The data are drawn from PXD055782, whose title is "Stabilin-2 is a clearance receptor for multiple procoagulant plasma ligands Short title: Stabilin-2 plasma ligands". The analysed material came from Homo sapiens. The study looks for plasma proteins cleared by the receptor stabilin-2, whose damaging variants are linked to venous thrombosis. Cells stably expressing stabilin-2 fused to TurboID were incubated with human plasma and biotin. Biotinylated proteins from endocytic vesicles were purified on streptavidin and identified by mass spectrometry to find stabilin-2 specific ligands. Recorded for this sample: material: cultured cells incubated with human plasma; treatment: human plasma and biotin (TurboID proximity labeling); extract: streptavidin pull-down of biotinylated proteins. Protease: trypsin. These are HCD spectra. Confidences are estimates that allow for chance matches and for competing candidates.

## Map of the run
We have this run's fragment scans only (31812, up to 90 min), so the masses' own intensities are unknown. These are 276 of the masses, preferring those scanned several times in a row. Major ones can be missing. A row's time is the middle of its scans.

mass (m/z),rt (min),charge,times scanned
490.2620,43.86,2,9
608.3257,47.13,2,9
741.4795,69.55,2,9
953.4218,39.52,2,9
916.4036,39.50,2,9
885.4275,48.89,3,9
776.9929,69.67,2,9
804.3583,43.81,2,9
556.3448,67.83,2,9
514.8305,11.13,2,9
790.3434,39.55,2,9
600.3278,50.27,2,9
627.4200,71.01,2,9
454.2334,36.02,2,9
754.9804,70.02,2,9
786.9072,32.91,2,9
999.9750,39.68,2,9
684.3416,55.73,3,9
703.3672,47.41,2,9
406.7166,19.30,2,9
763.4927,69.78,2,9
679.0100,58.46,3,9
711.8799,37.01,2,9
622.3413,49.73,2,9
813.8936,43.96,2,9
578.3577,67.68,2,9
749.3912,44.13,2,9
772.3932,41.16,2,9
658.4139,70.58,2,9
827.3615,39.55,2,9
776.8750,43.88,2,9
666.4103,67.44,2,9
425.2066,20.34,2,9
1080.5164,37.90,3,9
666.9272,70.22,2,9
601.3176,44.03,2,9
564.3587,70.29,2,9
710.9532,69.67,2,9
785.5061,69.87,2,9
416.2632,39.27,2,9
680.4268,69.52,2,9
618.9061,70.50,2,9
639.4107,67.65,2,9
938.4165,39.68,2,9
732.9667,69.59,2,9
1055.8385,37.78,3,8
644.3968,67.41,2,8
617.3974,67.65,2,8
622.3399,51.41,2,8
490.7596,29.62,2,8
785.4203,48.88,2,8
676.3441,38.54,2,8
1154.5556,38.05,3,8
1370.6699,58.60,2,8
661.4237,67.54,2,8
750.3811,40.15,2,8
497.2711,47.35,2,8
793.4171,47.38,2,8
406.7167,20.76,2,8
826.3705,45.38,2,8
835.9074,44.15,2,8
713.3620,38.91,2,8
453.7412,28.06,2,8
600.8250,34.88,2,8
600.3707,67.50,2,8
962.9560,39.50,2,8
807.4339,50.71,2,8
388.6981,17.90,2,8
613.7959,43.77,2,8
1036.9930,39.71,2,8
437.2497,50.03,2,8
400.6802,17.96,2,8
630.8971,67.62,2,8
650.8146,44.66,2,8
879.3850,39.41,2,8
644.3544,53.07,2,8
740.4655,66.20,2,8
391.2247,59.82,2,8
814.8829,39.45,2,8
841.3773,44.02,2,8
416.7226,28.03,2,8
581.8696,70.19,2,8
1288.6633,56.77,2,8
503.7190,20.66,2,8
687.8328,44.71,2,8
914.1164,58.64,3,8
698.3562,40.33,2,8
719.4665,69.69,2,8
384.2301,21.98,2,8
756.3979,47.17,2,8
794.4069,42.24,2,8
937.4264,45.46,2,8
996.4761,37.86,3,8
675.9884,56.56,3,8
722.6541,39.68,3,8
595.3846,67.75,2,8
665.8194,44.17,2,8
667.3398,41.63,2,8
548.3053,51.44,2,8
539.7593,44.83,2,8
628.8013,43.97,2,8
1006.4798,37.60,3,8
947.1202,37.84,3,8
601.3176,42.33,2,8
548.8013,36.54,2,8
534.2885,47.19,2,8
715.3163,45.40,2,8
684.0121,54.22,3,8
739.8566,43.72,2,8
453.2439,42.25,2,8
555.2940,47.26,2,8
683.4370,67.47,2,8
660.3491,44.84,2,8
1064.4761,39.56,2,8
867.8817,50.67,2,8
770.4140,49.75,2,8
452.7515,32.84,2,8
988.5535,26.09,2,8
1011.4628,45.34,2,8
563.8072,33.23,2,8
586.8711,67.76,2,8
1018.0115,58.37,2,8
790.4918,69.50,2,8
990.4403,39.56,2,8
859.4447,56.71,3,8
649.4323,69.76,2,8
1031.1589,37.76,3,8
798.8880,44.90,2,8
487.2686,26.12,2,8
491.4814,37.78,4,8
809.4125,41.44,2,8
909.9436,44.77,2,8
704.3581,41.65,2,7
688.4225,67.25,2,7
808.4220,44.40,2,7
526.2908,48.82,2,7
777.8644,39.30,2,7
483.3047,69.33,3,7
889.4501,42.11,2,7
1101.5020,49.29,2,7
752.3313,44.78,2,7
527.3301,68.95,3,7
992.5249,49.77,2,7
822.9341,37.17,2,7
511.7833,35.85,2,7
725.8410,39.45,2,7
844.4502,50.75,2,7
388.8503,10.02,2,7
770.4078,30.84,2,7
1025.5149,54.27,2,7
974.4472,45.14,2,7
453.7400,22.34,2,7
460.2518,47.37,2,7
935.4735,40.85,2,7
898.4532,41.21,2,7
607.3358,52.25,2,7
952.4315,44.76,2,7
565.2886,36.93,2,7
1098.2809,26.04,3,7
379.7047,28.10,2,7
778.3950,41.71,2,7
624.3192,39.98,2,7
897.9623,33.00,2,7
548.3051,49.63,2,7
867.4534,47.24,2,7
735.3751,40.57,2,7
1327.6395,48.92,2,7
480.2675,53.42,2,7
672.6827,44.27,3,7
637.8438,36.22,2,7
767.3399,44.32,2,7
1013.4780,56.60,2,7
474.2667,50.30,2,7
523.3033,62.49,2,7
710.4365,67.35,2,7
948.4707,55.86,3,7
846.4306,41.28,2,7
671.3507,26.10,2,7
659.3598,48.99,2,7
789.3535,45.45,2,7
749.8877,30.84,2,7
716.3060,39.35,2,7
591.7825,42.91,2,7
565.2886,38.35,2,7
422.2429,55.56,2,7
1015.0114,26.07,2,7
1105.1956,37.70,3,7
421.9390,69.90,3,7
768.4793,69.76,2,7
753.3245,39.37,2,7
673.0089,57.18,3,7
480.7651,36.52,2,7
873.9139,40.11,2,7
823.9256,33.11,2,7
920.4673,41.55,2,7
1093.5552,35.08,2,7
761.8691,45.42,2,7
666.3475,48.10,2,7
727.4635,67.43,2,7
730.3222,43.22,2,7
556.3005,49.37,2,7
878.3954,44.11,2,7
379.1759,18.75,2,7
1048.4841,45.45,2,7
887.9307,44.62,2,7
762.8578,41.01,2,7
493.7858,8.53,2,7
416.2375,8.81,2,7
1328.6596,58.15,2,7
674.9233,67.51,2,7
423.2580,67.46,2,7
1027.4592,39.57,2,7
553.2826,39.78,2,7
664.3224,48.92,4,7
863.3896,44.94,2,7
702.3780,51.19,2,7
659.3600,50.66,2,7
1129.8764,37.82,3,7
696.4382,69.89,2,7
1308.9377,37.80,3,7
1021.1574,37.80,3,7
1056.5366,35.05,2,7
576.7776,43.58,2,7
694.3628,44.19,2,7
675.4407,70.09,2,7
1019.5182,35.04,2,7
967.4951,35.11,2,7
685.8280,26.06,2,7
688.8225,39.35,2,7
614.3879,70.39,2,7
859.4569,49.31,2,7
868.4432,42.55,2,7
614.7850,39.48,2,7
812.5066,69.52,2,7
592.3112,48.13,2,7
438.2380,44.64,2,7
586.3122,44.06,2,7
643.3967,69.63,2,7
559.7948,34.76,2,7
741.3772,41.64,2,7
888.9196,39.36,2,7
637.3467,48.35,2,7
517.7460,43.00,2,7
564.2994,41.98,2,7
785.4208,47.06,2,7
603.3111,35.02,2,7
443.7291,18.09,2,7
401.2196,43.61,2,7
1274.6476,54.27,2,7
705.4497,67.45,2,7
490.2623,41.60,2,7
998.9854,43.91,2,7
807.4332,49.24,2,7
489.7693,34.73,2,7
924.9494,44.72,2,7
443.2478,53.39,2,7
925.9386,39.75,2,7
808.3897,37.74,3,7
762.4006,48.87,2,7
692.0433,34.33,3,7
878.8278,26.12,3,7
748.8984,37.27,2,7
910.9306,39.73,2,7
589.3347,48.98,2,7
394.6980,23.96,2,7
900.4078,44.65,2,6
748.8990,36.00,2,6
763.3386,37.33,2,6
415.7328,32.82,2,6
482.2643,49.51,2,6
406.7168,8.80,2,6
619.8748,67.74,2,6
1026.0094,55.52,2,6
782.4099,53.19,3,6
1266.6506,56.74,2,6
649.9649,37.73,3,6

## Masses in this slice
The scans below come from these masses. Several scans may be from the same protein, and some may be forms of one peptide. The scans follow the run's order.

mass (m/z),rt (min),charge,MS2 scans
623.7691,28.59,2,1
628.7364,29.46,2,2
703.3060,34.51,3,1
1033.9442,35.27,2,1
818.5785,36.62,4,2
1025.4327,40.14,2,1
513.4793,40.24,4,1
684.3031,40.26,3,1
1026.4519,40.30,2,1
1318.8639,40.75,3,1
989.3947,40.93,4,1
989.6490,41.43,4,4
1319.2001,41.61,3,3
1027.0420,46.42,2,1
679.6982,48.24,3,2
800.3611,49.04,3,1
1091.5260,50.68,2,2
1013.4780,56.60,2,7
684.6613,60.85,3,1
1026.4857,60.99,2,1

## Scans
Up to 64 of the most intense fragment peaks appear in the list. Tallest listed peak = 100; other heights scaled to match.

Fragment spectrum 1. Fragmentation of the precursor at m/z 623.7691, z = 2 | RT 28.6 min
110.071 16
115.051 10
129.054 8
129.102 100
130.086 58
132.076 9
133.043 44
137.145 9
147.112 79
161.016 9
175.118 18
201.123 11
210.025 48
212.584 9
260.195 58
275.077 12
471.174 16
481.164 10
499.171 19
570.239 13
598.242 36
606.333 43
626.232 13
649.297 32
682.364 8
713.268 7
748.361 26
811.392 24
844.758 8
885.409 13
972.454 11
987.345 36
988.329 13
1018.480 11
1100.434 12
Fragment assignments:
y1 +K: 147.112
y2 +L: 260.195
y5 +C(cam)ND: 649.297
y6 +V: 748.361
y7 +H: 885.409
y8 +S: 972.454
b2 +GG: 115.051
b3 +C(cam): 275.077
b5 +SH: 499.171
b6 +V: 598.242
b9 +C(cam)ND: 987.345
b10 +L: 1100.434
y1-H2O: 129.102
y1-NH3: 130.086
b5-H2O: 481.164
a5: 471.174
H immonium: 110.071
C(cam) immonium: 133.043
Suggested sequence: GGC(cam)SHVC(cam)NDLK
Reliability: high
Also possible: none
From: Low-density lipoprotein receptor (LDLR, P01130)

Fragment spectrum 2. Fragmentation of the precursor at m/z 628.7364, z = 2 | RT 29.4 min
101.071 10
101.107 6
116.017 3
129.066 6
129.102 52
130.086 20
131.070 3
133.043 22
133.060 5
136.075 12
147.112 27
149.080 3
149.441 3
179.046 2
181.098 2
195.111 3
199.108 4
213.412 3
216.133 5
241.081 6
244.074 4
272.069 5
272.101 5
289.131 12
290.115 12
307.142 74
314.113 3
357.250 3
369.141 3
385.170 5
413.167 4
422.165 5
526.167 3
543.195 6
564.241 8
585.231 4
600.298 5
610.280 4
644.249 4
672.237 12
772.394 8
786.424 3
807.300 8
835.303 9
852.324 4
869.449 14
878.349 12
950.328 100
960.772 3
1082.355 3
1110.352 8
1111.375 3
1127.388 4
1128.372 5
Fragment assignments:
y1 +K: 147.112
y2 +C(cam): 307.142
y3 +D: 422.165
y4 +Y: 585.231
b2 +(pyro)-QC(cam): 272.069
b4 +DR: 543.195
b4²⁺: 272.101
b5 +E: 672.237
b6 +Y: 835.303
b7 +D: 950.328
b8 +C(cam): 1110.352
y1-H2O: 129.102
y1-NH3: 130.086
y2-H2O: 289.131
y2-NH3: 290.115
b4-NH3: 526.167
a2: 244.074
a6: 807.300
a8: 1082.355
int(DREY): 564.241
Q immonium: 101.071
K immonium: 101.107
C(cam) immonium: 133.043
Y immonium: 136.075
Suggested sequence: (pyro)-QC(cam)DREYDC(cam)K
Reliability: high
Also possible: none
From: Low-density lipoprotein receptor (LDLR, P01130)

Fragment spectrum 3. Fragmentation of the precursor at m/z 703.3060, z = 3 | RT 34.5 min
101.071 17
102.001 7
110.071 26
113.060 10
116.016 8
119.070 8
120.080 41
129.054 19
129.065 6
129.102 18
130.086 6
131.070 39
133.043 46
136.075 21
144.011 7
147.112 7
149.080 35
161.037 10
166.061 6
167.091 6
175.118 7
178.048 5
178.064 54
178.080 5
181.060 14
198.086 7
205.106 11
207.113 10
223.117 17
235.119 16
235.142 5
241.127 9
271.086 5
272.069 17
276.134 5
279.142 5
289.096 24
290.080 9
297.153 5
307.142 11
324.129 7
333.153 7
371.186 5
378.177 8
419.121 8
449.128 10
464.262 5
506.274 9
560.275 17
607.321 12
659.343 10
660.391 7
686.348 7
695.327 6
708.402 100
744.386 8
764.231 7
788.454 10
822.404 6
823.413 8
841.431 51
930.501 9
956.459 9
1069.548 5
Fragment assignments:
y1 +K: 147.112
y2 +C(cam): 307.142
y3 +A: 378.177
y4 +K: 506.274
y5 +T: 607.321
y6 +H: 744.386
y7 +P: 841.431
y8 +D: 956.459
y9 +L: 1069.548
b2 +C(cam)Q: 289.096
b3 +C(cam): 449.128
b6 +EEG: 764.231
y1-H2O: 129.102
y1-NH3: 130.086
b2-H2O: 271.086
b2-NH3: 272.069
a1: 133.043
int(GFQ): 333.153
int(C(cam)EE): 419.121
int(PHTK): 464.262
int(PHTKAC(cam)): 695.327
Q immonium: 101.071
H immonium: 110.071
F immonium: 120.080
Suggested sequence: C(cam)QC(cam)EEGFQLDPHTKAC(cam)K
Reliability: high
Also possible: none
From: Low-density lipoprotein receptor (LDLR, P01130)

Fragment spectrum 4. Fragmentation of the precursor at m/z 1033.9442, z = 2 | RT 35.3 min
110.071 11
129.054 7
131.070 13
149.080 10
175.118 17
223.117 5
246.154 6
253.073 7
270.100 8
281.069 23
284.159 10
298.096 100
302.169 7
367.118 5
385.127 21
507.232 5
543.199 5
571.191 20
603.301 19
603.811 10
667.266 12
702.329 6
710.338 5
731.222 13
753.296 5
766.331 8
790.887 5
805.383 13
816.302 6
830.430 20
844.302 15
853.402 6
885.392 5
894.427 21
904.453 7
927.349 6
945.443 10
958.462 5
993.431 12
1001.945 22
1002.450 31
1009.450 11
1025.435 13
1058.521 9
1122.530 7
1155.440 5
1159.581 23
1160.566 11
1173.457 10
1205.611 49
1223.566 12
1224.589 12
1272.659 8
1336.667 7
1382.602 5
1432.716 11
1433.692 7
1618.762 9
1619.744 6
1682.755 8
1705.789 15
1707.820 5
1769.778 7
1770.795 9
Fragment assignments:
y1 +R: 175.118
y2 +A: 246.154
y4 +NM(ox): 507.232
y5 +C(cam): 667.266
y6 +V: 766.331
y7 +K: 894.427
y8 +D: 1009.450
y9 +L: 1122.530
y10 +T: 1223.566
y11 +I: 1336.667
y14 +GEC(cam): 1682.755
y15 +S: 1769.778
y15²⁺: 885.392
b2 +C(cam)H: 298.096
b3 +S: 385.127
b5 +GE: 571.191
b6 +C(cam): 731.222
b7 +I: 844.302
b10 +TLD: 1173.457
y6-CH4SO: 702.329
y7-CH4SO: 830.430
y10-CH4SO: 1159.581
y11-CH4SO: 1272.659
y14-CH4SO: 1618.762
y15-CH4SO: 1705.789
y15-CH4SO²⁺: 853.402
b3-H2O: 367.118
b8-H2O: 927.349
b10-H2O: 1155.440
b12-H2O: 1382.602
a2: 270.100
a5: 543.199
p-CH4SO²⁺: 1001.945
p-NH3²⁺: 1025.435
H immonium: 110.071
p-CH4SO²⁺+i: 1002.450
y15+i: 1770.795
Suggested sequence: C(cam)HSGEC(cam)ITLDKVC(cam)NM(ox)AR
Reliability: high
Also possible: none
From: Low-density lipoprotein receptor (LDLR, P01130)

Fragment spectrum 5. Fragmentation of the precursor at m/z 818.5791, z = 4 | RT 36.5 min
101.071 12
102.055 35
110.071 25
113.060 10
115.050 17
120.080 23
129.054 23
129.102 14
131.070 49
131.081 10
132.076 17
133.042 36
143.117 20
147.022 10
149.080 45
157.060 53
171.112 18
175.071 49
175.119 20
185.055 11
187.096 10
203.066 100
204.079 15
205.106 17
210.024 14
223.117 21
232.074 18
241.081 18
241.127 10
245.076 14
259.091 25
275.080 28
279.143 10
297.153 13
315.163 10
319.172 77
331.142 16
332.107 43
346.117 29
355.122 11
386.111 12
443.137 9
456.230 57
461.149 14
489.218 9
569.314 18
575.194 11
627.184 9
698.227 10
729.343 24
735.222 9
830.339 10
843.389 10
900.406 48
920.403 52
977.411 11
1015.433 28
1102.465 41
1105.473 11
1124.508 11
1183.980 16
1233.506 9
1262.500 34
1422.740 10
Fragment assignments:
y1 +R: 175.119
y3 +GS: 319.172
y4 +H: 456.230
y5 +I: 569.314
y6 +C(cam): 729.343
y7 +N: 843.389
y8 +G: 900.406
y9 +D: 1015.433
y10 +S: 1102.465
y11 +C(cam): 1262.500
y20²⁺: 1183.980
y21²⁺ +V: 1233.506
b2 +SD: 203.066
b3 +E: 332.107
b4 +E: 461.149
b5 +N: 575.194
b6 +C(cam): 735.222
b2-H2O: 185.055
b4-H2O: 443.137
a2: 175.071
int(AV-CO): 143.117
int(AV): 171.112
int(C(cam)A-CO): 204.079
int(C(cam)A): 232.074
int(EE-H2O): 241.081
int(DE): 245.076
int(EE): 259.091
int(NC(cam)): 275.080
int(C(cam)AV): 331.142
int(NC(cam)A): 346.117
int(ATC(cam)R): 489.218
Q immonium: 101.071
E immonium: 102.055
H immonium: 110.071
F immonium: 120.080
C(cam) immonium: 133.042
Suggested sequence: SDEENC(cam)AVATC(cam)RPDEFQC(cam)SDGNC(cam)IHGSR
Reliability: high
Also possible: none
From: Low-density lipoprotein receptor (LDLR, P01130)

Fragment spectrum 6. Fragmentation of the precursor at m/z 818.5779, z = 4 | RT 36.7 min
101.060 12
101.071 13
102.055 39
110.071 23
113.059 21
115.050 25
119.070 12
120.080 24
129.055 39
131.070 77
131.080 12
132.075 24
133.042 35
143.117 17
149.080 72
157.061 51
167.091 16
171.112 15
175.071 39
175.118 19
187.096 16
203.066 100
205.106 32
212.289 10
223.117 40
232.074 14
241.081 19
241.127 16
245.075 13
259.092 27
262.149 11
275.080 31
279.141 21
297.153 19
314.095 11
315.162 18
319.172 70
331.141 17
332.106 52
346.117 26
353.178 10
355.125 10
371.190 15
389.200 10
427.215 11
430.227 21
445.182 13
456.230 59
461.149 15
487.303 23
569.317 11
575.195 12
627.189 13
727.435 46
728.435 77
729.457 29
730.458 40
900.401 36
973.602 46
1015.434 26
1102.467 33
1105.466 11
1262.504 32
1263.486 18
Same precursor as scan 5 and at about the same time. Shared peaks include that scan's y1, y3, y4, y5, y8, y9, y10 and y11.
Fragment assignments:
y1 +R: 175.118
y2 +S: 262.149
y3 +G: 319.172
y4 +H: 456.230
y5 +I: 569.317
y8 +GNC(cam): 900.401
y9 +D: 1015.434
y10 +S: 1102.467
y11 +C(cam): 1262.504
b2 +SD: 203.066
b3 +E: 332.106
b4 +E: 461.149
b5 +N: 575.195
b3-H2O: 314.095
a2: 175.071
int(C(cam)AV): 331.141
int(NC(cam)A): 346.117
int(NC(cam)AV): 445.182
Q immonium: 101.071
E immonium: 102.055
H immonium: 110.071
F immonium: 120.080
C(cam) immonium: 133.042
Suggested sequence: SDEENC(cam)AVATC(cam)RPDEFQC(cam)SDGNC(cam)IHGSR
Reliability: fairly high
Also possible: none
From: Low-density lipoprotein receptor (LDLR, P01130)

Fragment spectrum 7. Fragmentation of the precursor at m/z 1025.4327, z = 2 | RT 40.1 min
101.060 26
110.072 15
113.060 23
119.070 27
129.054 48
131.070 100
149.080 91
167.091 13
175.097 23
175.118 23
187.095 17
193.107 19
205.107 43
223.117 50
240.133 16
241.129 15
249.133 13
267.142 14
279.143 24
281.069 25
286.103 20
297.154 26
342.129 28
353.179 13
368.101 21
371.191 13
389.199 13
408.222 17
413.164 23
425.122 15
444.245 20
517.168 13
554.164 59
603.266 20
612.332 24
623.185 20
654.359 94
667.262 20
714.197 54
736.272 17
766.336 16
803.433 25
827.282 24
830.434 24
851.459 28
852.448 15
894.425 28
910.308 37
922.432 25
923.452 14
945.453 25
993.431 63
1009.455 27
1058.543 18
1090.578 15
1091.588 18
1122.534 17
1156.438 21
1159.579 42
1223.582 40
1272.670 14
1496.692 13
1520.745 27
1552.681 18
Relative to scan 4, this peptide measures about 17.02 Da lighter. Recurring here: that scan's y1, y5, y6, y7, y8, y9 and y10. Shifted by that mass: that scan's b2 to 281.069, b3 to 368.101, b5 to 554.164, b6 to 714.197, b7 to 827.282.
Fragment assignments:
y1 +R: 175.118
y5: 667.262
y6 +V: 766.336
y7 +K: 894.425
y8 +D: 1009.455
y9 +L: 1122.534
y10 +T: 1223.582
y12 +C(cam)I: 1496.692
b2 +C(pyrocam)H: 281.069
b3 +S: 368.101
b4 +G: 425.122
b5 +E: 554.164
b6 +C(cam): 714.197
b7 +I: 827.282
b10 +TLD: 1156.438
y5-CH4SO: 603.266
y8-CH4SO: 945.453
y9-CH4SO: 1058.543
y10-CH4SO: 1159.579
y11-CH4SO: 1272.670
b8-H2O: 910.308
p-CH4SO²⁺: 993.431
H immonium: 110.072
Suggested sequence: C(pyrocam)HSGEC(cam)ITLDKVC(cam)NM(ox)AR
Reliability: medium
Also possible: none
From: Low-density lipoprotein receptor (LDLR, P01130), if the peptide is right

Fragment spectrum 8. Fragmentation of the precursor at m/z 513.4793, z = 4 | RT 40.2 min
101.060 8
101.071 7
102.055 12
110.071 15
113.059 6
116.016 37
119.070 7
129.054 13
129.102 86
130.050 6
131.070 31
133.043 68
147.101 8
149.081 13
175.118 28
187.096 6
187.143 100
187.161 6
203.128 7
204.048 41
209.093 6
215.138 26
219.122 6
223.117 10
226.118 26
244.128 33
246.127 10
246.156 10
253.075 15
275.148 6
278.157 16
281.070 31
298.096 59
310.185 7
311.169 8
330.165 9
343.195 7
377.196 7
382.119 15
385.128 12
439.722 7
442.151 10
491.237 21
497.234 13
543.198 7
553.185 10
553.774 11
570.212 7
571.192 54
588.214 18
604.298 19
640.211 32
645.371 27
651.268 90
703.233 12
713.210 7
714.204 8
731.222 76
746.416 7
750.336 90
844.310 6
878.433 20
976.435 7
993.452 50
Relative to scan 4, this peptide measures about 15.99 Da lighter. Recurring here: that scan's b2, b3, b5, b6, b7, y1 and y2. Shifted by that mass: that scan's y4 to 491.237, y5 to 651.268, y6 to 750.336, y7 to 878.433, y8 to 993.452.
Fragment assignments:
y1 +R: 175.118
y2 +A: 246.156
y3 +M: 377.196
y4 +N: 491.237
y4²⁺: 246.127
y5 +C(cam): 651.268
y6 +V: 750.336
y7 +K: 878.433
y7²⁺: 439.722
y8 +D: 993.452
y8²⁺: 497.234
y9²⁺ +L: 553.774
y10²⁺ +T: 604.298
b2 +C(cam)H: 298.096
b3 +S: 385.128
b4 +G: 442.151
b5 +E: 571.192
b6 +C(cam): 731.222
b7 +I: 844.310
y8-NH3: 976.435
b5-H2O: 553.185
b6-H2O: 713.210
a1: 133.043
a5: 543.198
int(IT-CO): 187.143
int(IT): 215.138
int(DK): 244.128
int(TLD): 330.165
int(DKV): 343.195
E immonium: 102.055
H immonium: 110.071
Suggested sequence: C(cam)HSGEC(cam)ITLDKVC(cam)NMAR
Reliability: high
Also possible: none
From: Low-density lipoprotein receptor (LDLR, P01130)

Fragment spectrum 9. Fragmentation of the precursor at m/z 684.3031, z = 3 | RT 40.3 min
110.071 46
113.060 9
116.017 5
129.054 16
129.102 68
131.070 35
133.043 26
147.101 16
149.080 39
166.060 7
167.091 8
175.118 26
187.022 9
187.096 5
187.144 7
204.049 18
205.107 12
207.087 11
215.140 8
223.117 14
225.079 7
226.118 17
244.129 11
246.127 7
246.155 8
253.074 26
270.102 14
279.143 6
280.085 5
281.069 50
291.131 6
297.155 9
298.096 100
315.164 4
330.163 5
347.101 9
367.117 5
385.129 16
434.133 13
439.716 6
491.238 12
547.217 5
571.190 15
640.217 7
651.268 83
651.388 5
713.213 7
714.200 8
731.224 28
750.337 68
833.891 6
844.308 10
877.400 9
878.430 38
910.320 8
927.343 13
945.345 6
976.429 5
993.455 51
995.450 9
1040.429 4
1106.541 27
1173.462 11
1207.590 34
The same neutral mass as scan 8, in a different charge state and at about the same time. Recurring here: scan 8's y2, y4, y4²⁺, y5, y6, y7, y7²⁺ and y8.
Fragment assignments:
y1 +R: 175.118
y2 +A: 246.155
y4 +NM: 491.238
y4²⁺: 246.127
y5 +C(cam): 651.268
y6 +V: 750.337
y7 +K: 878.430
y7²⁺: 439.716
y8 +D: 993.455
y9 +L: 1106.541
y10 +T: 1207.590
y14²⁺: 833.891
y15²⁺ +S: 877.400
b2 +C(cam)H: 298.096
b3 +S: 385.129
b5 +GE: 571.190
b6 +C(cam): 731.224
b7 +I: 844.308
b8 +T: 945.345
b10 +LD: 1173.462
y8-NH3: 976.429
b2-H2O: 280.085
b3-H2O: 367.117
b6-H2O: 713.213
b8-H2O: 927.343
b9-H2O: 1040.429
a1: 133.043
a2: 270.102
int(IT-CO): 187.144
int(IT): 215.140
int(DK): 244.129
int(TLD): 330.163
int(GEC(cam)): 347.101
int(SGEC(cam)): 434.133
H immonium: 110.071
Suggested sequence: C(cam)HSGEC(cam)ITLDKVC(cam)NMAR
Reliability: high
Also possible: none
From: Low-density lipoprotein receptor (LDLR, P01130)

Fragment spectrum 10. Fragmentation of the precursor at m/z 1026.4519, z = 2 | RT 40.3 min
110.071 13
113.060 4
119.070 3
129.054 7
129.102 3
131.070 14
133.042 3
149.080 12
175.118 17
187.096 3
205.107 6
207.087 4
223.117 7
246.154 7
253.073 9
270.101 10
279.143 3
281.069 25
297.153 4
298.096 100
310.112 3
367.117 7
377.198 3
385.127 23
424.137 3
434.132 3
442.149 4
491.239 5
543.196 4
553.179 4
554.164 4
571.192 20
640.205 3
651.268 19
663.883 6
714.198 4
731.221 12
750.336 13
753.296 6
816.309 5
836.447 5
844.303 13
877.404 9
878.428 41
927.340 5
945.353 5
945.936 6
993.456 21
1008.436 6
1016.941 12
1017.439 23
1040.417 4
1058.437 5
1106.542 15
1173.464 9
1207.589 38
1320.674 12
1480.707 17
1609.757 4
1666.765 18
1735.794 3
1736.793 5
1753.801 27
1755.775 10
Fragment assignments:
y1 +R: 175.118
y2 +A: 246.154
y3 +M: 377.198
y4 +N: 491.239
y5 +C(cam): 651.268
y6 +V: 750.336
y7 +K: 878.428
y8 +D: 993.456
y9 +L: 1106.542
y10 +T: 1207.589
y11 +I: 1320.674
y12 +C(cam): 1480.707
y13 +E: 1609.757
y14 +G: 1666.765
y15 +S: 1753.801
y15²⁺: 877.404
y16²⁺ +H: 945.936
b2 +C(cam)H: 298.096
b3 +S: 385.127
b4 +G: 442.149
b5 +E: 571.192
b6 +C(cam): 731.221
b7 +I: 844.303
b8 +T: 945.353
b9 +L: 1058.437
b10 +D: 1173.464
y15-H2O: 1735.794
b3-H2O: 367.117
b4-H2O: 424.137
b5-H2O: 553.179
b8-H2O: 927.340
b9-H2O: 1040.417
a1: 133.042
a2: 270.101
a5: 543.196
a7: 816.309
p-H2O²⁺: 1016.941
p-NH3²⁺: 1017.439
int(SGEC(cam)): 434.132
H immonium: 110.071
y15-H2O+i: 1736.793
Suggested sequence: C(cam)HSGEC(cam)ITLDKVC(cam)NMAR selected as M+1
Reliability: high
Also possible: none
From: Low-density lipoprotein receptor (LDLR, P01130)

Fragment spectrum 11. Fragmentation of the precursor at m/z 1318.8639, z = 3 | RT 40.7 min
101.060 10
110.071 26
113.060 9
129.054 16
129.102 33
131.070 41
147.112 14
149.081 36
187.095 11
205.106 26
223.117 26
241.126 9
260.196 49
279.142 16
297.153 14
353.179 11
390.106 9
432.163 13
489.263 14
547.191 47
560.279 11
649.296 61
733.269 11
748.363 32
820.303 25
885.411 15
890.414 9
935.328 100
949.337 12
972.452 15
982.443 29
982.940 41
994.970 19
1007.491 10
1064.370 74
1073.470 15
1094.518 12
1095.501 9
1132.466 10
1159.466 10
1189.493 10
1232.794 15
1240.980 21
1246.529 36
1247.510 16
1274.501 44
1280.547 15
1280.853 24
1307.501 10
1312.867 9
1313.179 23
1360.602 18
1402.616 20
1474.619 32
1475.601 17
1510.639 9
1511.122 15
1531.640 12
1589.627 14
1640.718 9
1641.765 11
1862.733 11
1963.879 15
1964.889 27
Compared with scan 1, this peptide measures about 2708.05 Da heavier. Recurring here: that scan's y1, y2, y5, y6, y7 and y8.
Fragment assignments:
y1 +K: 147.112
y2 +L: 260.196
y4 +ND: 489.263
y5 +C(cam): 649.296
y6 +V: 748.363
y7 +H: 885.411
y8 +S: 972.452
y9 +C(cam): 1132.466
y10 +G: 1189.493
y11 +G: 1246.529
y13 +NN: 1474.619
y14 +D: 1589.627
y16 +C(cam)L: 1862.733
y26²⁺: 1510.639
b3 +DC(cam)R: 432.163
b4 +D: 547.191
b5 +W: 733.269
b6 +S: 820.303
b7 +D: 935.328
b8 +E: 1064.370
b10 +PI: 1274.501
b11 +K: 1402.616
b12 +E: 1531.640
b20²⁺: 1240.980
y1-H2O: 129.102
p-H2O³⁺: 1312.867
p-NH3³⁺: 1313.179
int(C(cam)ND): 390.106
H immonium: 110.071
Suggested sequence: DC(cam)RDWSDEPIKEC(cam)GTNEC(cam)LDNNGGC(cam)SHVC(cam)NDLK
Reliability: high
Also possible: none
From: Low-density lipoprotein receptor (LDLR, P01130)

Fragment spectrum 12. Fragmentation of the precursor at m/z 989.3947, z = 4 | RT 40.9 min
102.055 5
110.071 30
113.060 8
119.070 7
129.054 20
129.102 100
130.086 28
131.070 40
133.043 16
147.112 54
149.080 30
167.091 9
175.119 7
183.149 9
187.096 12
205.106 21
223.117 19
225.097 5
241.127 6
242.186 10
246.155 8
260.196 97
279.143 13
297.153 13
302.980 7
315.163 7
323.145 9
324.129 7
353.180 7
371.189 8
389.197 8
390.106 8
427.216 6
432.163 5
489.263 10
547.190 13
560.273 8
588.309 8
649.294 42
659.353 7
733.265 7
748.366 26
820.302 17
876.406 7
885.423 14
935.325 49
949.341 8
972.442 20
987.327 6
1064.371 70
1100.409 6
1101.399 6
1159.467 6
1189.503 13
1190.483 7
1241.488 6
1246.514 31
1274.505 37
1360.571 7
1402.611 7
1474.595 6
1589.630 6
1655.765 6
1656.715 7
Same neutral mass as scan 11, at another charge and at about the same time. Recurring here: that scan's y5, y6, y7, y8, y10, y11, y13 and y14.
Fragment assignments:
y1 +K: 147.112
y2 +L: 260.196
y4 +ND: 489.263
y5 +C(cam): 649.294
y6 +V: 748.366
y7 +H: 885.423
y8 +S: 972.442
y10 +GC(cam): 1189.503
y11 +G: 1246.514
y12 +N: 1360.571
y13 +N: 1474.595
y14 +D: 1589.630
b3 +DC(cam)R: 432.163
b4 +D: 547.190
b5 +W: 733.265
b6 +S: 820.302
b7 +D: 935.325
b8 +E: 1064.371
b10 +PI: 1274.505
b11 +K: 1402.611
y1-H2O: 129.102
y1-NH3: 130.086
y2-H2O: 242.186
int(SH): 225.097
int(C(cam)ND): 390.106
E immonium: 102.055
H immonium: 110.071
C(cam) immonium: 133.043
Suggested sequence: DC(cam)RDWSDEPIKEC(cam)GTNEC(cam)LDNNGGC(cam)SHVC(cam)NDLK
Reliability: fairly high
Also possible: none
From: Low-density lipoprotein receptor (LDLR, P01130)

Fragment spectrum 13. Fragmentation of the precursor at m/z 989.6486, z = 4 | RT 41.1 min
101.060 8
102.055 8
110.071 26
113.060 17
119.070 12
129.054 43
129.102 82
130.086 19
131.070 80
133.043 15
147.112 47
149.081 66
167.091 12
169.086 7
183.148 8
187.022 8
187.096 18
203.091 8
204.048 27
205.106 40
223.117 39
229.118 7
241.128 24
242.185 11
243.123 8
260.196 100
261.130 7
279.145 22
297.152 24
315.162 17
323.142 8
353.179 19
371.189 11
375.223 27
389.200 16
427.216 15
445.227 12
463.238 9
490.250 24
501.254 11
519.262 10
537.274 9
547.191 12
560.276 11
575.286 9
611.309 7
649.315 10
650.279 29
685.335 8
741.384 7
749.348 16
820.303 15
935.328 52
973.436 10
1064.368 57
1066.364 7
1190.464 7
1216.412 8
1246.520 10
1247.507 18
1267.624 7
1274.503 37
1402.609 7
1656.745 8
Against scan 11, this peptide measures about 1.00 Da heavier. Recurring here: scan 11's b4, b6, b7, b8, b10, b11, y1 and y2. Moved by the same mass: scan 11's y4 to 490.250, y5 to 650.279, y6 to 749.348, y8 to 973.436, y11 to 1247.507.
Fragment assignments:
y1 +K: 147.112
y2 +L: 260.196
y3 +D: 375.223
y4 +N(deam): 490.250
y5 +C(cam): 650.279
y6 +V: 749.348
y8 +SH: 973.436
y11 +GGC(cam): 1247.507
b4: 547.191
b6 +WS: 820.303
b7 +D: 935.328
b8 +E: 1064.368
b10 +PI: 1274.503
b11 +K: 1402.609
y1-H2O: 129.102
y1-NH3: 130.086
y2-H2O: 242.185
int(PIKEC(cam)G): 685.335
E immonium: 102.055
H immonium: 110.071
C(cam) immonium: 133.043
Suggested sequence: DC(cam)RDWSDEPIKEC(cam)GTNEC(cam)LDNNGGC(cam)SHVC(cam)N(deam)DLK
Reliability: fairly high
Also possible: none
From: Low-density lipoprotein receptor (LDLR, P01130)

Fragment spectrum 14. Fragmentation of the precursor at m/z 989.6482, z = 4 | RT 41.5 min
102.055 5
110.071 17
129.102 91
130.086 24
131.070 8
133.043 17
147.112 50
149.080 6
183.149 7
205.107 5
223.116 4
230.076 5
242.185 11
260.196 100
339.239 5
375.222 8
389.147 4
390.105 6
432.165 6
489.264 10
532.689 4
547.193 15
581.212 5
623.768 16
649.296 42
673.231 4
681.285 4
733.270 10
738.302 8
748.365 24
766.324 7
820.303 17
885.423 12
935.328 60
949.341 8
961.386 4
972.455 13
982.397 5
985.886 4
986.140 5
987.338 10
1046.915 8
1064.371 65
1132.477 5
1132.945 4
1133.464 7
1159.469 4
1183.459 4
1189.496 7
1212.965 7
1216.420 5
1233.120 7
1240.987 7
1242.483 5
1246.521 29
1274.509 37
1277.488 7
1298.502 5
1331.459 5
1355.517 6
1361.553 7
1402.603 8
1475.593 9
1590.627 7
The same precursor as scan 13 and at about the same time. A modification may sit on another residue here, which would move the fragments between the two sites. Recurring here: scan 13's b6, b7, b8, b10, b11, y1, y2 and y3.
Fragment assignments:
y1 +K: 147.112
y2 +L: 260.196
y3 +D: 375.222
y4 +N: 489.264
y5 +C(cam): 649.296
y6 +V: 748.365
y7 +H: 885.423
y8 +S: 972.455
y9 +C(cam): 1132.477
y10 +G: 1189.496
y11 +G: 1246.521
y11²⁺: 623.768
y12 +N(deam): 1361.553
y12²⁺: 681.285
y13 +N: 1475.593
y13²⁺: 738.302
y14 +D: 1590.627
y20²⁺: 1132.945
y21²⁺ +C(cam): 1212.965
y22²⁺ +E: 1277.488
b3 +DC(cam)R: 432.165
b4 +D: 547.193
b5 +W: 733.270
b6 +S: 820.303
b7 +D: 935.328
b8 +E: 1064.371
b8²⁺: 532.689
b9²⁺ +P: 581.212
b10 +I: 1274.509
b11 +K: 1402.603
b12²⁺ +E: 766.324
b16²⁺: 982.397
b17²⁺ +E: 1046.915
b20²⁺ +C(cam)LD: 1240.987
b22²⁺ +NN(deam): 1355.517
y1-H2O: 129.102
y1-NH3: 130.086
y2-H2O: 242.185
int(DN): 230.076
int(PIK): 339.239
int(DWS): 389.147
int(C(cam)ND): 390.105
E immonium: 102.055
H immonium: 110.071
C(cam) immonium: 133.043
Suggested sequence: DC(cam)RDWSDEPIKEC(cam)GTNEC(cam)LDNN(deam)GGC(cam)SHVC(cam)NDLK
Reliability: high
Also possible: none
From: Low-density lipoprotein receptor (LDLR, P01130)

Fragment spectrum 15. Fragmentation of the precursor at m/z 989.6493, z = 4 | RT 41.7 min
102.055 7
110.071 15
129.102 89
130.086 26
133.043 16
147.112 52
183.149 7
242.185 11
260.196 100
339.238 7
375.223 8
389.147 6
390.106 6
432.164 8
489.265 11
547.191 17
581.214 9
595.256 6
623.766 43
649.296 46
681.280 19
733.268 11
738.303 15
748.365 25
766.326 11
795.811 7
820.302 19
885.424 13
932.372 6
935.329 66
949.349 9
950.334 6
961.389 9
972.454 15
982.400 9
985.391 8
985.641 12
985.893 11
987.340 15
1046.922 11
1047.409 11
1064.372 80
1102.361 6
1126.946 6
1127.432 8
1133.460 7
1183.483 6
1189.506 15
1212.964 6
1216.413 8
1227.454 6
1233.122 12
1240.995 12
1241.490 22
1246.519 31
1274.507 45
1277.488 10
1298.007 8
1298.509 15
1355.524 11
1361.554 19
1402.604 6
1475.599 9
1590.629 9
Same precursor as scan 13. A modification may sit on another residue here, which would move the fragments between the two sites. Recurring here: scan 13's b6, b7, b8, b10, b11, y1, y2 and y3.
Fragment assignments:
y1 +K: 147.112
y2 +L: 260.196
y3 +D: 375.223
y4 +N: 489.265
y5 +C(cam): 649.296
y6 +V: 748.365
y7 +H: 885.424
y8 +S: 972.454
y10 +GC(cam): 1189.506
y10²⁺: 595.256
y11 +G: 1246.519
y11²⁺: 623.766
y12 +N(deam): 1361.554
y12²⁺: 681.280
y13 +N: 1475.599
y13²⁺: 738.303
y14 +D: 1590.629
y14²⁺: 795.811
y16²⁺ +C(cam)L: 932.372
y21²⁺: 1212.964
y22²⁺ +E: 1277.488
b3 +DC(cam)R: 432.164
b4 +D: 547.191
b5 +W: 733.268
b6 +S: 820.302
b7 +D: 935.329
b8 +E: 1064.372
b9²⁺ +P: 581.214
b10 +I: 1274.507
b11 +K: 1402.604
b12²⁺ +E: 766.326
b16²⁺: 982.400
b17²⁺ +E: 1046.922
b19²⁺ +C(cam)L: 1183.483
b20²⁺ +D: 1240.995
b21²⁺ +N: 1298.007
b22²⁺ +N(deam): 1355.524
y1-H2O: 129.102
y1-NH3: 130.086
y2-H2O: 242.185
p-NH3⁴⁺: 985.391
int(PIK): 339.238
int(DWS): 389.147
int(C(cam)ND): 390.106
E immonium: 102.055
H immonium: 110.071
C(cam) immonium: 133.043
p-NH3⁴⁺+i: 985.641
p-NH3⁴⁺+2i: 985.893
b20²⁺+i: 1241.490
b21²⁺+i: 1298.509
Suggested sequence: DC(cam)RDWSDEPIKEC(cam)GTNEC(cam)LDNN(deam)GGC(cam)SHVC(cam)NDLK
Reliability: high
Also possible: none
From: Low-density lipoprotein receptor (LDLR, P01130)

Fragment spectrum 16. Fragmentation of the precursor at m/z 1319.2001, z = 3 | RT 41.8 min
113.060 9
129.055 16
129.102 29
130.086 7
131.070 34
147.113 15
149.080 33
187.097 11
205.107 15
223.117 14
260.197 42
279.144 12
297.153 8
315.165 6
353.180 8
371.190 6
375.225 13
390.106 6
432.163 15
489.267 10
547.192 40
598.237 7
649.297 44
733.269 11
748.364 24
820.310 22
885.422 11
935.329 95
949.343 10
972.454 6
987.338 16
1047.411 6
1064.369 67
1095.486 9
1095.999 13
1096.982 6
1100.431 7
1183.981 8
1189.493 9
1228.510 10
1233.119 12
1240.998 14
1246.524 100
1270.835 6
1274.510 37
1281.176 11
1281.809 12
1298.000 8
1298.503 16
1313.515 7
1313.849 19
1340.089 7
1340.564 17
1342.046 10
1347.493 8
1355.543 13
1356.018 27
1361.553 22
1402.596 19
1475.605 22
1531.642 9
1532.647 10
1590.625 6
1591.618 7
The same neutral mass as scan 15, at another charge and at about the same time. The peaks in common include that scan's y6, y7, y8, y10, y11, y12, y13 and y14.
Fragment assignments:
y1 +K: 147.113
y2 +L: 260.197
y3 +D: 375.225
y4 +N: 489.267
y5 +C(cam): 649.297
y6 +V: 748.364
y7 +H: 885.422
y8 +S: 972.454
y10 +GC(cam): 1189.493
y11 +G: 1246.524
y12 +N(deam): 1361.553
y13 +N: 1475.605
y14 +D: 1590.625
b3 +DC(cam)R: 432.163
b4 +D: 547.192
b5 +W: 733.269
b6 +S: 820.310
b7 +D: 935.329
b8 +E: 1064.369
b10 +PI: 1274.510
b11 +K: 1402.596
b12 +E: 1531.642
b20²⁺: 1240.998
b21²⁺ +N: 1298.000
y1-H2O: 129.102
y1-NH3: 130.086
y11-H2O: 1228.510
p-NH3³⁺: 1313.515
int(C(cam)ND): 390.106
b21²⁺+i: 1298.503
p-NH3³⁺+i: 1313.849
b12+i: 1532.647
y14+i: 1591.618
Suggested sequence: DC(cam)RDWSDEPIKEC(cam)GTNEC(cam)LDNN(deam)GGC(cam)SHVC(cam)NDLK
Reliability: high
Also possible: none
From: Low-density lipoprotein receptor (LDLR, P01130)

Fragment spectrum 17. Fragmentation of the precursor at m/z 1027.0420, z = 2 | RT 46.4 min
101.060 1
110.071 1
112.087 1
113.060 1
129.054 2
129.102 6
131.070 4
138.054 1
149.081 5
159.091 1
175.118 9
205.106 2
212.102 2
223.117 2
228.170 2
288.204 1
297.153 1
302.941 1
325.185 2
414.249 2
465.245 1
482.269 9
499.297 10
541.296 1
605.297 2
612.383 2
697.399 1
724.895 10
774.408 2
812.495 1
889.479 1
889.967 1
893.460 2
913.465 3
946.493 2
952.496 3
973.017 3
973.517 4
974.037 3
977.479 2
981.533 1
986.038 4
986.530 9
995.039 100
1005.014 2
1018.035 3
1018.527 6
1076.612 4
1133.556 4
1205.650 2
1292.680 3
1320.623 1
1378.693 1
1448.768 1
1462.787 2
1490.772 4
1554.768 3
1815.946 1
Fragment assignments:
y1 +R: 175.118
y2 +L: 288.204
y4 +PN: 499.297
y5 +I: 612.383
y7 +SL: 812.495
y9 +YT: 1076.612
y10 +E: 1205.650
y11 +S: 1292.680
y12 +R: 1448.768
y12²⁺: 724.895
y15²⁺ +TLD: 889.479
b5: 605.297
b8 +RSE: 977.479
b13: 1554.768
y4-NH3: 482.269
b5-CH4SO: 541.296
b6-CH4SO: 697.399
b13-CH4SO: 1490.772
p-CH4SO²⁺: 995.039
p-H2O²⁺: 1018.035
p-NH3²⁺: 1018.527
int(IPN): 325.185
R-NH3 immonium: 112.087
Suggested sequence: KM(ox)TLDRSEYTSLIPNLR
Reliability: high
Also possible: none
From: Low-density lipoprotein receptor (LDLR, P01130)

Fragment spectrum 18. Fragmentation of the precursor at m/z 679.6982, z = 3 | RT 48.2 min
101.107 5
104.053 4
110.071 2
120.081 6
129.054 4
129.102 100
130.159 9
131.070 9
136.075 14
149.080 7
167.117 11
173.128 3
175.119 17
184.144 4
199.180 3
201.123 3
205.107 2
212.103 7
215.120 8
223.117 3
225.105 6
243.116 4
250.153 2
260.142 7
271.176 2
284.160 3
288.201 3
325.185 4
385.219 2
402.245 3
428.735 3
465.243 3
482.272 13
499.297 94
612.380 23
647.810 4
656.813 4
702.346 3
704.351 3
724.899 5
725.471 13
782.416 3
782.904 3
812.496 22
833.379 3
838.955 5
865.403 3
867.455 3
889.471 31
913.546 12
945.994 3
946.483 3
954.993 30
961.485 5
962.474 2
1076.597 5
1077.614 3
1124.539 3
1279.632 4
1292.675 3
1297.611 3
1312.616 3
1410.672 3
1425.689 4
Relative to scan 17, the neutral mass is about 16.00 Da lighter. The peaks in common include that scan's y2, y4, y5, y7, y9, y11, y12²⁺ and y15²⁺. Moved by the same mass: that scan's b8 to 961.485.
Fragment assignments:
y1 +R: 175.119
y2 +L: 288.201
y3 +N: 402.245
y4 +P: 499.297
y4²⁺: 250.153
y5 +I: 612.380
y6 +L: 725.471
y7 +S: 812.496
y8 +T: 913.546
y9 +Y: 1076.597
y11 +SE: 1292.675
y12²⁺ +R: 724.899
y13²⁺ +D: 782.416
y14²⁺ +L: 838.955
y15²⁺ +T: 889.471
y16²⁺ +M: 954.993
b2 +KM: 260.142
b8: 961.485
b9 +Y: 1124.539
b11 +TS: 1312.616
b11²⁺: 656.813
b12 +L: 1425.689
y2-NH3: 271.176
y3-NH3: 385.219
y4-NH3: 482.272
y16-H2O²⁺: 945.994
y16-NH3²⁺: 946.483
b2-NH3: 243.116
b11-H2O²⁺: 647.810
b12-H2O²⁺: 704.351
a1: 101.107
int(SL-CO): 173.128
int(SL): 201.123
int(PN): 212.103
int(IPN): 325.185
M immonium: 104.053
Y immonium: 136.075
Suggested sequence: KMTLDRSEYTSLIPNLR
Reliability: high
Also possible: none
From: Low-density lipoprotein receptor (LDLR, P01130)

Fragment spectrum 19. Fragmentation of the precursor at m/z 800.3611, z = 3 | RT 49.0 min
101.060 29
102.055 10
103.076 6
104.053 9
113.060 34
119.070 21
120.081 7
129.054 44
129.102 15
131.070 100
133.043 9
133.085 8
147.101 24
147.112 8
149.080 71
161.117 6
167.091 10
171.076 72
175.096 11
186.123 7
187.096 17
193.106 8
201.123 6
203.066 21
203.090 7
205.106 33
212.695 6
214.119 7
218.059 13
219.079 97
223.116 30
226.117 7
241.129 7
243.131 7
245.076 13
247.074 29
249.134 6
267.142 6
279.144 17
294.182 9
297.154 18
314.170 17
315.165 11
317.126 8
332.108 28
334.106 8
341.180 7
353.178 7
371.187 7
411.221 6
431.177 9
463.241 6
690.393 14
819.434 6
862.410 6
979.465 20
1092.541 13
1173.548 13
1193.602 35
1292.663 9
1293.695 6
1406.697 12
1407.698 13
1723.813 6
Fragment assignments:
y1 +K: 147.112
y2 +F: 294.182
y6: 690.393
y7 +E: 819.434
y8 +C(cam): 979.465
y9 +L: 1092.541
y10 +T: 1193.602
y11 +V: 1292.663
y12 +N: 1406.697
b2 +DM: 247.074
b3 +S: 334.106
y1-H2O: 129.102
a2: 219.079
int(NVT-H2O): 297.154
int(NVT): 315.165
int(VGC(cam)): 317.126
int(SDE): 332.108
int(SDEV): 431.177
E immonium: 102.055
M immonium: 104.053
F immonium: 120.081
C(cam) immonium: 133.043
y12+i: 1407.698
Suggested sequence: DMSDEVGC(cam)VNVTLC(cam)EGPNKFK
Reliability: high
Also possible: none
From: Low-density lipoprotein receptor (LDLR, P01130)

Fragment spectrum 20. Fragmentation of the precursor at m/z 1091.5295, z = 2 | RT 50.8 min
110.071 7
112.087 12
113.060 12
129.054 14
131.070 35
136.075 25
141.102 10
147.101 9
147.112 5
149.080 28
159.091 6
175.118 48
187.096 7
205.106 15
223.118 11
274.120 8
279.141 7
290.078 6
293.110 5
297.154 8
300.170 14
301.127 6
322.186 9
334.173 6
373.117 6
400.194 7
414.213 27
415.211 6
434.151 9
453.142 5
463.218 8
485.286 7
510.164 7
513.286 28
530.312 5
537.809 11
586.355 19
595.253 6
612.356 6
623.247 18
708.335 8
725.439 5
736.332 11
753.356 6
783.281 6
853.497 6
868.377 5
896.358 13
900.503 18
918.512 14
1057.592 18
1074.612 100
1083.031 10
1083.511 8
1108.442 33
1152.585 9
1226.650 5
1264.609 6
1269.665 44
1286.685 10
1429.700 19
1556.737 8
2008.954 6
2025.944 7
Fragment assignments:
y1 +R: 175.118
y4 +AQR: 530.312
y9: 1074.612
y9²⁺: 537.809
y11 +PD: 1286.685
b3 +IGY: 334.173
b4 +E: 463.218
b5 +C(cam): 623.247
b6 +L: 736.332
b7 +C(cam): 896.358
b9 +PD: 1108.442
y4-NH3: 513.286
y5-NH3: 612.356
y6-NH3: 725.439
y7-NH3: 853.497
y9-NH3: 1057.592
y11-NH3: 1269.665
y12-NH3: 1429.700
a5: 595.253
a6: 708.335
int(C(cam)L): 274.120
int(EC(cam)): 290.078
int(YE): 293.110
int(C(cam)PD): 373.117
int(C(cam)LC(cam)): 434.151
int(YEC(cam)): 453.142
int(GYEC(cam)): 510.164
R-NH3 immonium: 112.087
Y immonium: 136.075
Suggested sequence: IGYEC(cam)LC(cam)PDGFQLVAQRR
Reliability: fairly high
Also possible: none
From: Low-density lipoprotein receptor (LDLR, P01130)

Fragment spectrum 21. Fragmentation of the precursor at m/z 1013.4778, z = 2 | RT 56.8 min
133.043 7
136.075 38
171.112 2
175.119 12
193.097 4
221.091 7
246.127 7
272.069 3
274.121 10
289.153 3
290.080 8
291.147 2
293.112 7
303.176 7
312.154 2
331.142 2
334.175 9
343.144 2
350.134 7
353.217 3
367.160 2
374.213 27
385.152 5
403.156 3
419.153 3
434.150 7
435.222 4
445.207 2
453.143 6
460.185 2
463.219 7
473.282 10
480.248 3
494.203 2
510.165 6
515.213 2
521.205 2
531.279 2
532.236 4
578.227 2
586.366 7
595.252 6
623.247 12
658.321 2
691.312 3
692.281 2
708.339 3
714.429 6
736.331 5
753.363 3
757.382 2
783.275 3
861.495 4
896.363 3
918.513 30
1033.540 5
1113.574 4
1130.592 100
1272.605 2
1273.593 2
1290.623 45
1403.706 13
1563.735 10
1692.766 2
Relative to scan 20, the neutral mass is about 156.10 Da lighter. Shared peaks include scan 20's b3, b4, b5, b6, b7 and y1. Moved by the same mass: scan 20's y4 to 374.213 (y3 here), y9 to 918.513 (y8 here), y11 to 1130.592 (y10 here).
Fragment assignments:
y1 +R: 175.119
y2 +Q: 303.176
y3 +A: 374.213
y4 +V: 473.282
y5 +L: 586.366
y6 +Q: 714.429
y7 +F: 861.495
y8 +G: 918.513
y9 +D: 1033.540
y10 +P: 1130.592
y11 +C(cam): 1290.623
y12 +L: 1403.706
y13 +C(cam): 1563.735
y14 +E: 1692.766
b2 +IG: 171.112
b3 +Y: 334.175
b4 +E: 463.219
b5 +C(cam): 623.247
b6 +L: 736.331
b7 +C(cam): 896.363
y10-NH3: 1113.574
y11-H2O: 1272.605
y11-NH3: 1273.593
b4-H2O: 445.207
a4: 435.222
a5: 595.252
a6: 708.339
int(GY-CO): 193.097
int(GY): 221.091
int(C(cam)L-CO): 246.127
int(EC(cam)-H2O): 272.069
int(C(cam)L): 274.121
int(EC(cam)): 290.080
int(YE): 293.112
int(GYE): 350.134
int(C(cam)LC(cam)): 434.150
int(YEC(cam)): 453.143
int(GYEC(cam)): 510.165
int(PDGFQL): 658.321
C(cam) immonium: 133.043
Y immonium: 136.075
Suggested sequence: IGYEC(cam)LC(cam)PDGFQLVAQR
Reliability: high
Also possible: none
From: Low-density lipoprotein receptor (LDLR, P01130)

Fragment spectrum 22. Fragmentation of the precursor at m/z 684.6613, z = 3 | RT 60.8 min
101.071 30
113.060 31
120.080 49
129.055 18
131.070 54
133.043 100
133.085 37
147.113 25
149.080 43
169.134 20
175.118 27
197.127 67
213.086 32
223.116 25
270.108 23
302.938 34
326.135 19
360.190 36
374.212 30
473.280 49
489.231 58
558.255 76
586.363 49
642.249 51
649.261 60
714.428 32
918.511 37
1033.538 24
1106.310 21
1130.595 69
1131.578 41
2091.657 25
Compared with scan 21, this peptide measures about 26.02 Da heavier. Shared peaks include that scan's y1, y3, y4, y5, y6, y8, y9 and y10. Shifted by that mass: that scan's b2 to 197.127, b3 to 360.190, b4 to 489.231, b5 to 649.261.
Fragment assignments:
y1 +R: 175.118
y3 +AQ: 374.212
y4 +V: 473.280
y5 +L: 586.363
y6 +Q: 714.428
y8 +GF: 918.511
y9 +D: 1033.538
y10 +P: 1130.595
b2 +(+26)-IG: 197.127
b3 +Y: 360.190
b4 +E: 489.231
b5 +C(cam): 649.261
a2: 169.134
int(PD): 213.086
int(PDG): 270.108
Q immonium: 101.071
F immonium: 120.080
C(cam) immonium: 133.043
Suggested sequence: (+26)-IGYEC(cam)LC(cam)PDGFQLVAQR
Reliability: fairly high
Also possible: none
From: Low-density lipoprotein receptor (LDLR, P01130)

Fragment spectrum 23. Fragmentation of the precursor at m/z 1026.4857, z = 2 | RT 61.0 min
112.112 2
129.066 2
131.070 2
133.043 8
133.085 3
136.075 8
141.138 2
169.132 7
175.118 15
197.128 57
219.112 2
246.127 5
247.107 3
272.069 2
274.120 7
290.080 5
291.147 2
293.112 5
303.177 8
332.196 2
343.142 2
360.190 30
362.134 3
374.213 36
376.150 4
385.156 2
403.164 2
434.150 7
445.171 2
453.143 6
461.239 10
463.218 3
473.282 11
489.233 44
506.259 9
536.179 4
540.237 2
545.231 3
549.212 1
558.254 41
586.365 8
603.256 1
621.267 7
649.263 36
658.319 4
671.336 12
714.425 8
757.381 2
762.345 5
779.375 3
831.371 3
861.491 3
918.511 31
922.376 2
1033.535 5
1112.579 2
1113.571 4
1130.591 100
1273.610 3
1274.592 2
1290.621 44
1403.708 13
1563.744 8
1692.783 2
Same neutral mass as scan 22, at another charge and at about the same time. Recurring here: scan 22's y1, y3, y4, y5, y6, y8, y9 and y10.
Fragment assignments:
y1 +R: 175.118
y2 +Q: 303.177
y3 +A: 374.213
y4 +V: 473.282
y5 +L: 586.365
y6 +Q: 714.425
y7 +F: 861.491
y8 +G: 918.511
y9 +D: 1033.535
y10 +P: 1130.591
y11 +C(cam): 1290.621
y12 +L: 1403.708
y13 +C(cam): 1563.744
y14 +E: 1692.783
b2 +(+26)-IG: 197.128
b3 +Y: 360.190
b4 +E: 489.233
b5 +C(cam): 649.263
b6 +L: 762.345
b7 +C(cam): 922.376
y10-H2O: 1112.579
y10-NH3: 1113.571
a1: 112.112
a2: 169.132
a3: 332.196
a4: 461.239
a5: 621.267
int(C(cam)L-CO): 246.127
int(EC(cam)-H2O): 272.069
int(C(cam)L): 274.120
int(EC(cam)): 290.080
int(YE): 293.112
int(EC(cam)L-H2O): 385.156
int(EC(cam)L): 403.164
int(C(cam)LC(cam)): 434.150
int(YEC(cam)): 453.143
int(PDGFQ): 545.231
int(PDGFQL): 658.319
C(cam) immonium: 133.043
Y immonium: 136.075
Suggested sequence: (+26)-IGYEC(cam)LC(cam)PDGFQLVAQR
Reliability: fairly high
Also possible: none
From: Low-density lipoprotein receptor (LDLR, P01130)

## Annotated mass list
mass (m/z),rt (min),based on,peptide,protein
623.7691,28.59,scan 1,GGC(cam)SHVC(cam)NDLK,LDLR
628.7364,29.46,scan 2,(pyro)-QC(cam)DREYDC(cam)K,LDLR
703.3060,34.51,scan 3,C(cam)QC(cam)EEGFQLDPHTKAC(cam)K,LDLR
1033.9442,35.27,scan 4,C(cam)HSGEC(cam)ITLDKVC(cam)NM(ox)AR,LDLR
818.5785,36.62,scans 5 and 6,SDEENC(cam)AVATC(cam)RPDEFQC(cam)SDGNC(cam)IHGSR,LDLR
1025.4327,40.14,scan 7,C(pyrocam)HSGEC(cam)ITLDKVC(cam)NM(ox)AR (uncertain),"LDLR, if the peptide is right"
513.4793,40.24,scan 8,C(cam)HSGEC(cam)ITLDKVC(cam)NMAR,LDLR
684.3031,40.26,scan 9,C(cam)HSGEC(cam)ITLDKVC(cam)NMAR,LDLR
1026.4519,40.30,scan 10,C(cam)HSGEC(cam)ITLDKVC(cam)NMAR selected as M+1,LDLR
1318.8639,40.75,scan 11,DC(cam)RDWSDEPIKEC(cam)GTNEC(cam)LDNNGGC(cam)SHVC(cam)NDLK,LDLR
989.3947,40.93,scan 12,DC(cam)RDWSDEPIKEC(cam)GTNEC(cam)LDNNGGC(cam)SHVC(cam)NDLK,LDLR
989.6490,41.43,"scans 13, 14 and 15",DC(cam)RDWSDEPIKEC(cam)GTNEC(cam)LDNN(deam)GGC(cam)SHVC(cam)NDLK,LDLR
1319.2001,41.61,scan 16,DC(cam)RDWSDEPIKEC(cam)GTNEC(cam)LDNN(deam)GGC(cam)SHVC(cam)NDLK,LDLR
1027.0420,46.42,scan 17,KM(ox)TLDRSEYTSLIPNLR,LDLR
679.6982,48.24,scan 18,KMTLDRSEYTSLIPNLR,LDLR
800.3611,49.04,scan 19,DMSDEVGC(cam)VNVTLC(cam)EGPNKFK,LDLR
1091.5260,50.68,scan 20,IGYEC(cam)LC(cam)PDGFQLVAQRR,LDLR
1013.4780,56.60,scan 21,IGYEC(cam)LC(cam)PDGFQLVAQR,LDLR
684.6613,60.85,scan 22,(+26)-IGYEC(cam)LC(cam)PDGFQLVAQR,LDLR
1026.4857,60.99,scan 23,(+26)-IGYEC(cam)LC(cam)PDGFQLVAQR,LDLR

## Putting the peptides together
- Scans 1, 2, 3, 4, 5, 6, 8, 9, 10, 11, 12, 13, 14, 15, 16, 17, 18, 19, 20, 21, 22 and 23: 10 peptides of Low-density lipoprotein receptor (LDLR, P01130). These scans cover residues 226-351, 377-393 and 411-427 of its 860 residues. Scan 7 may belong here too.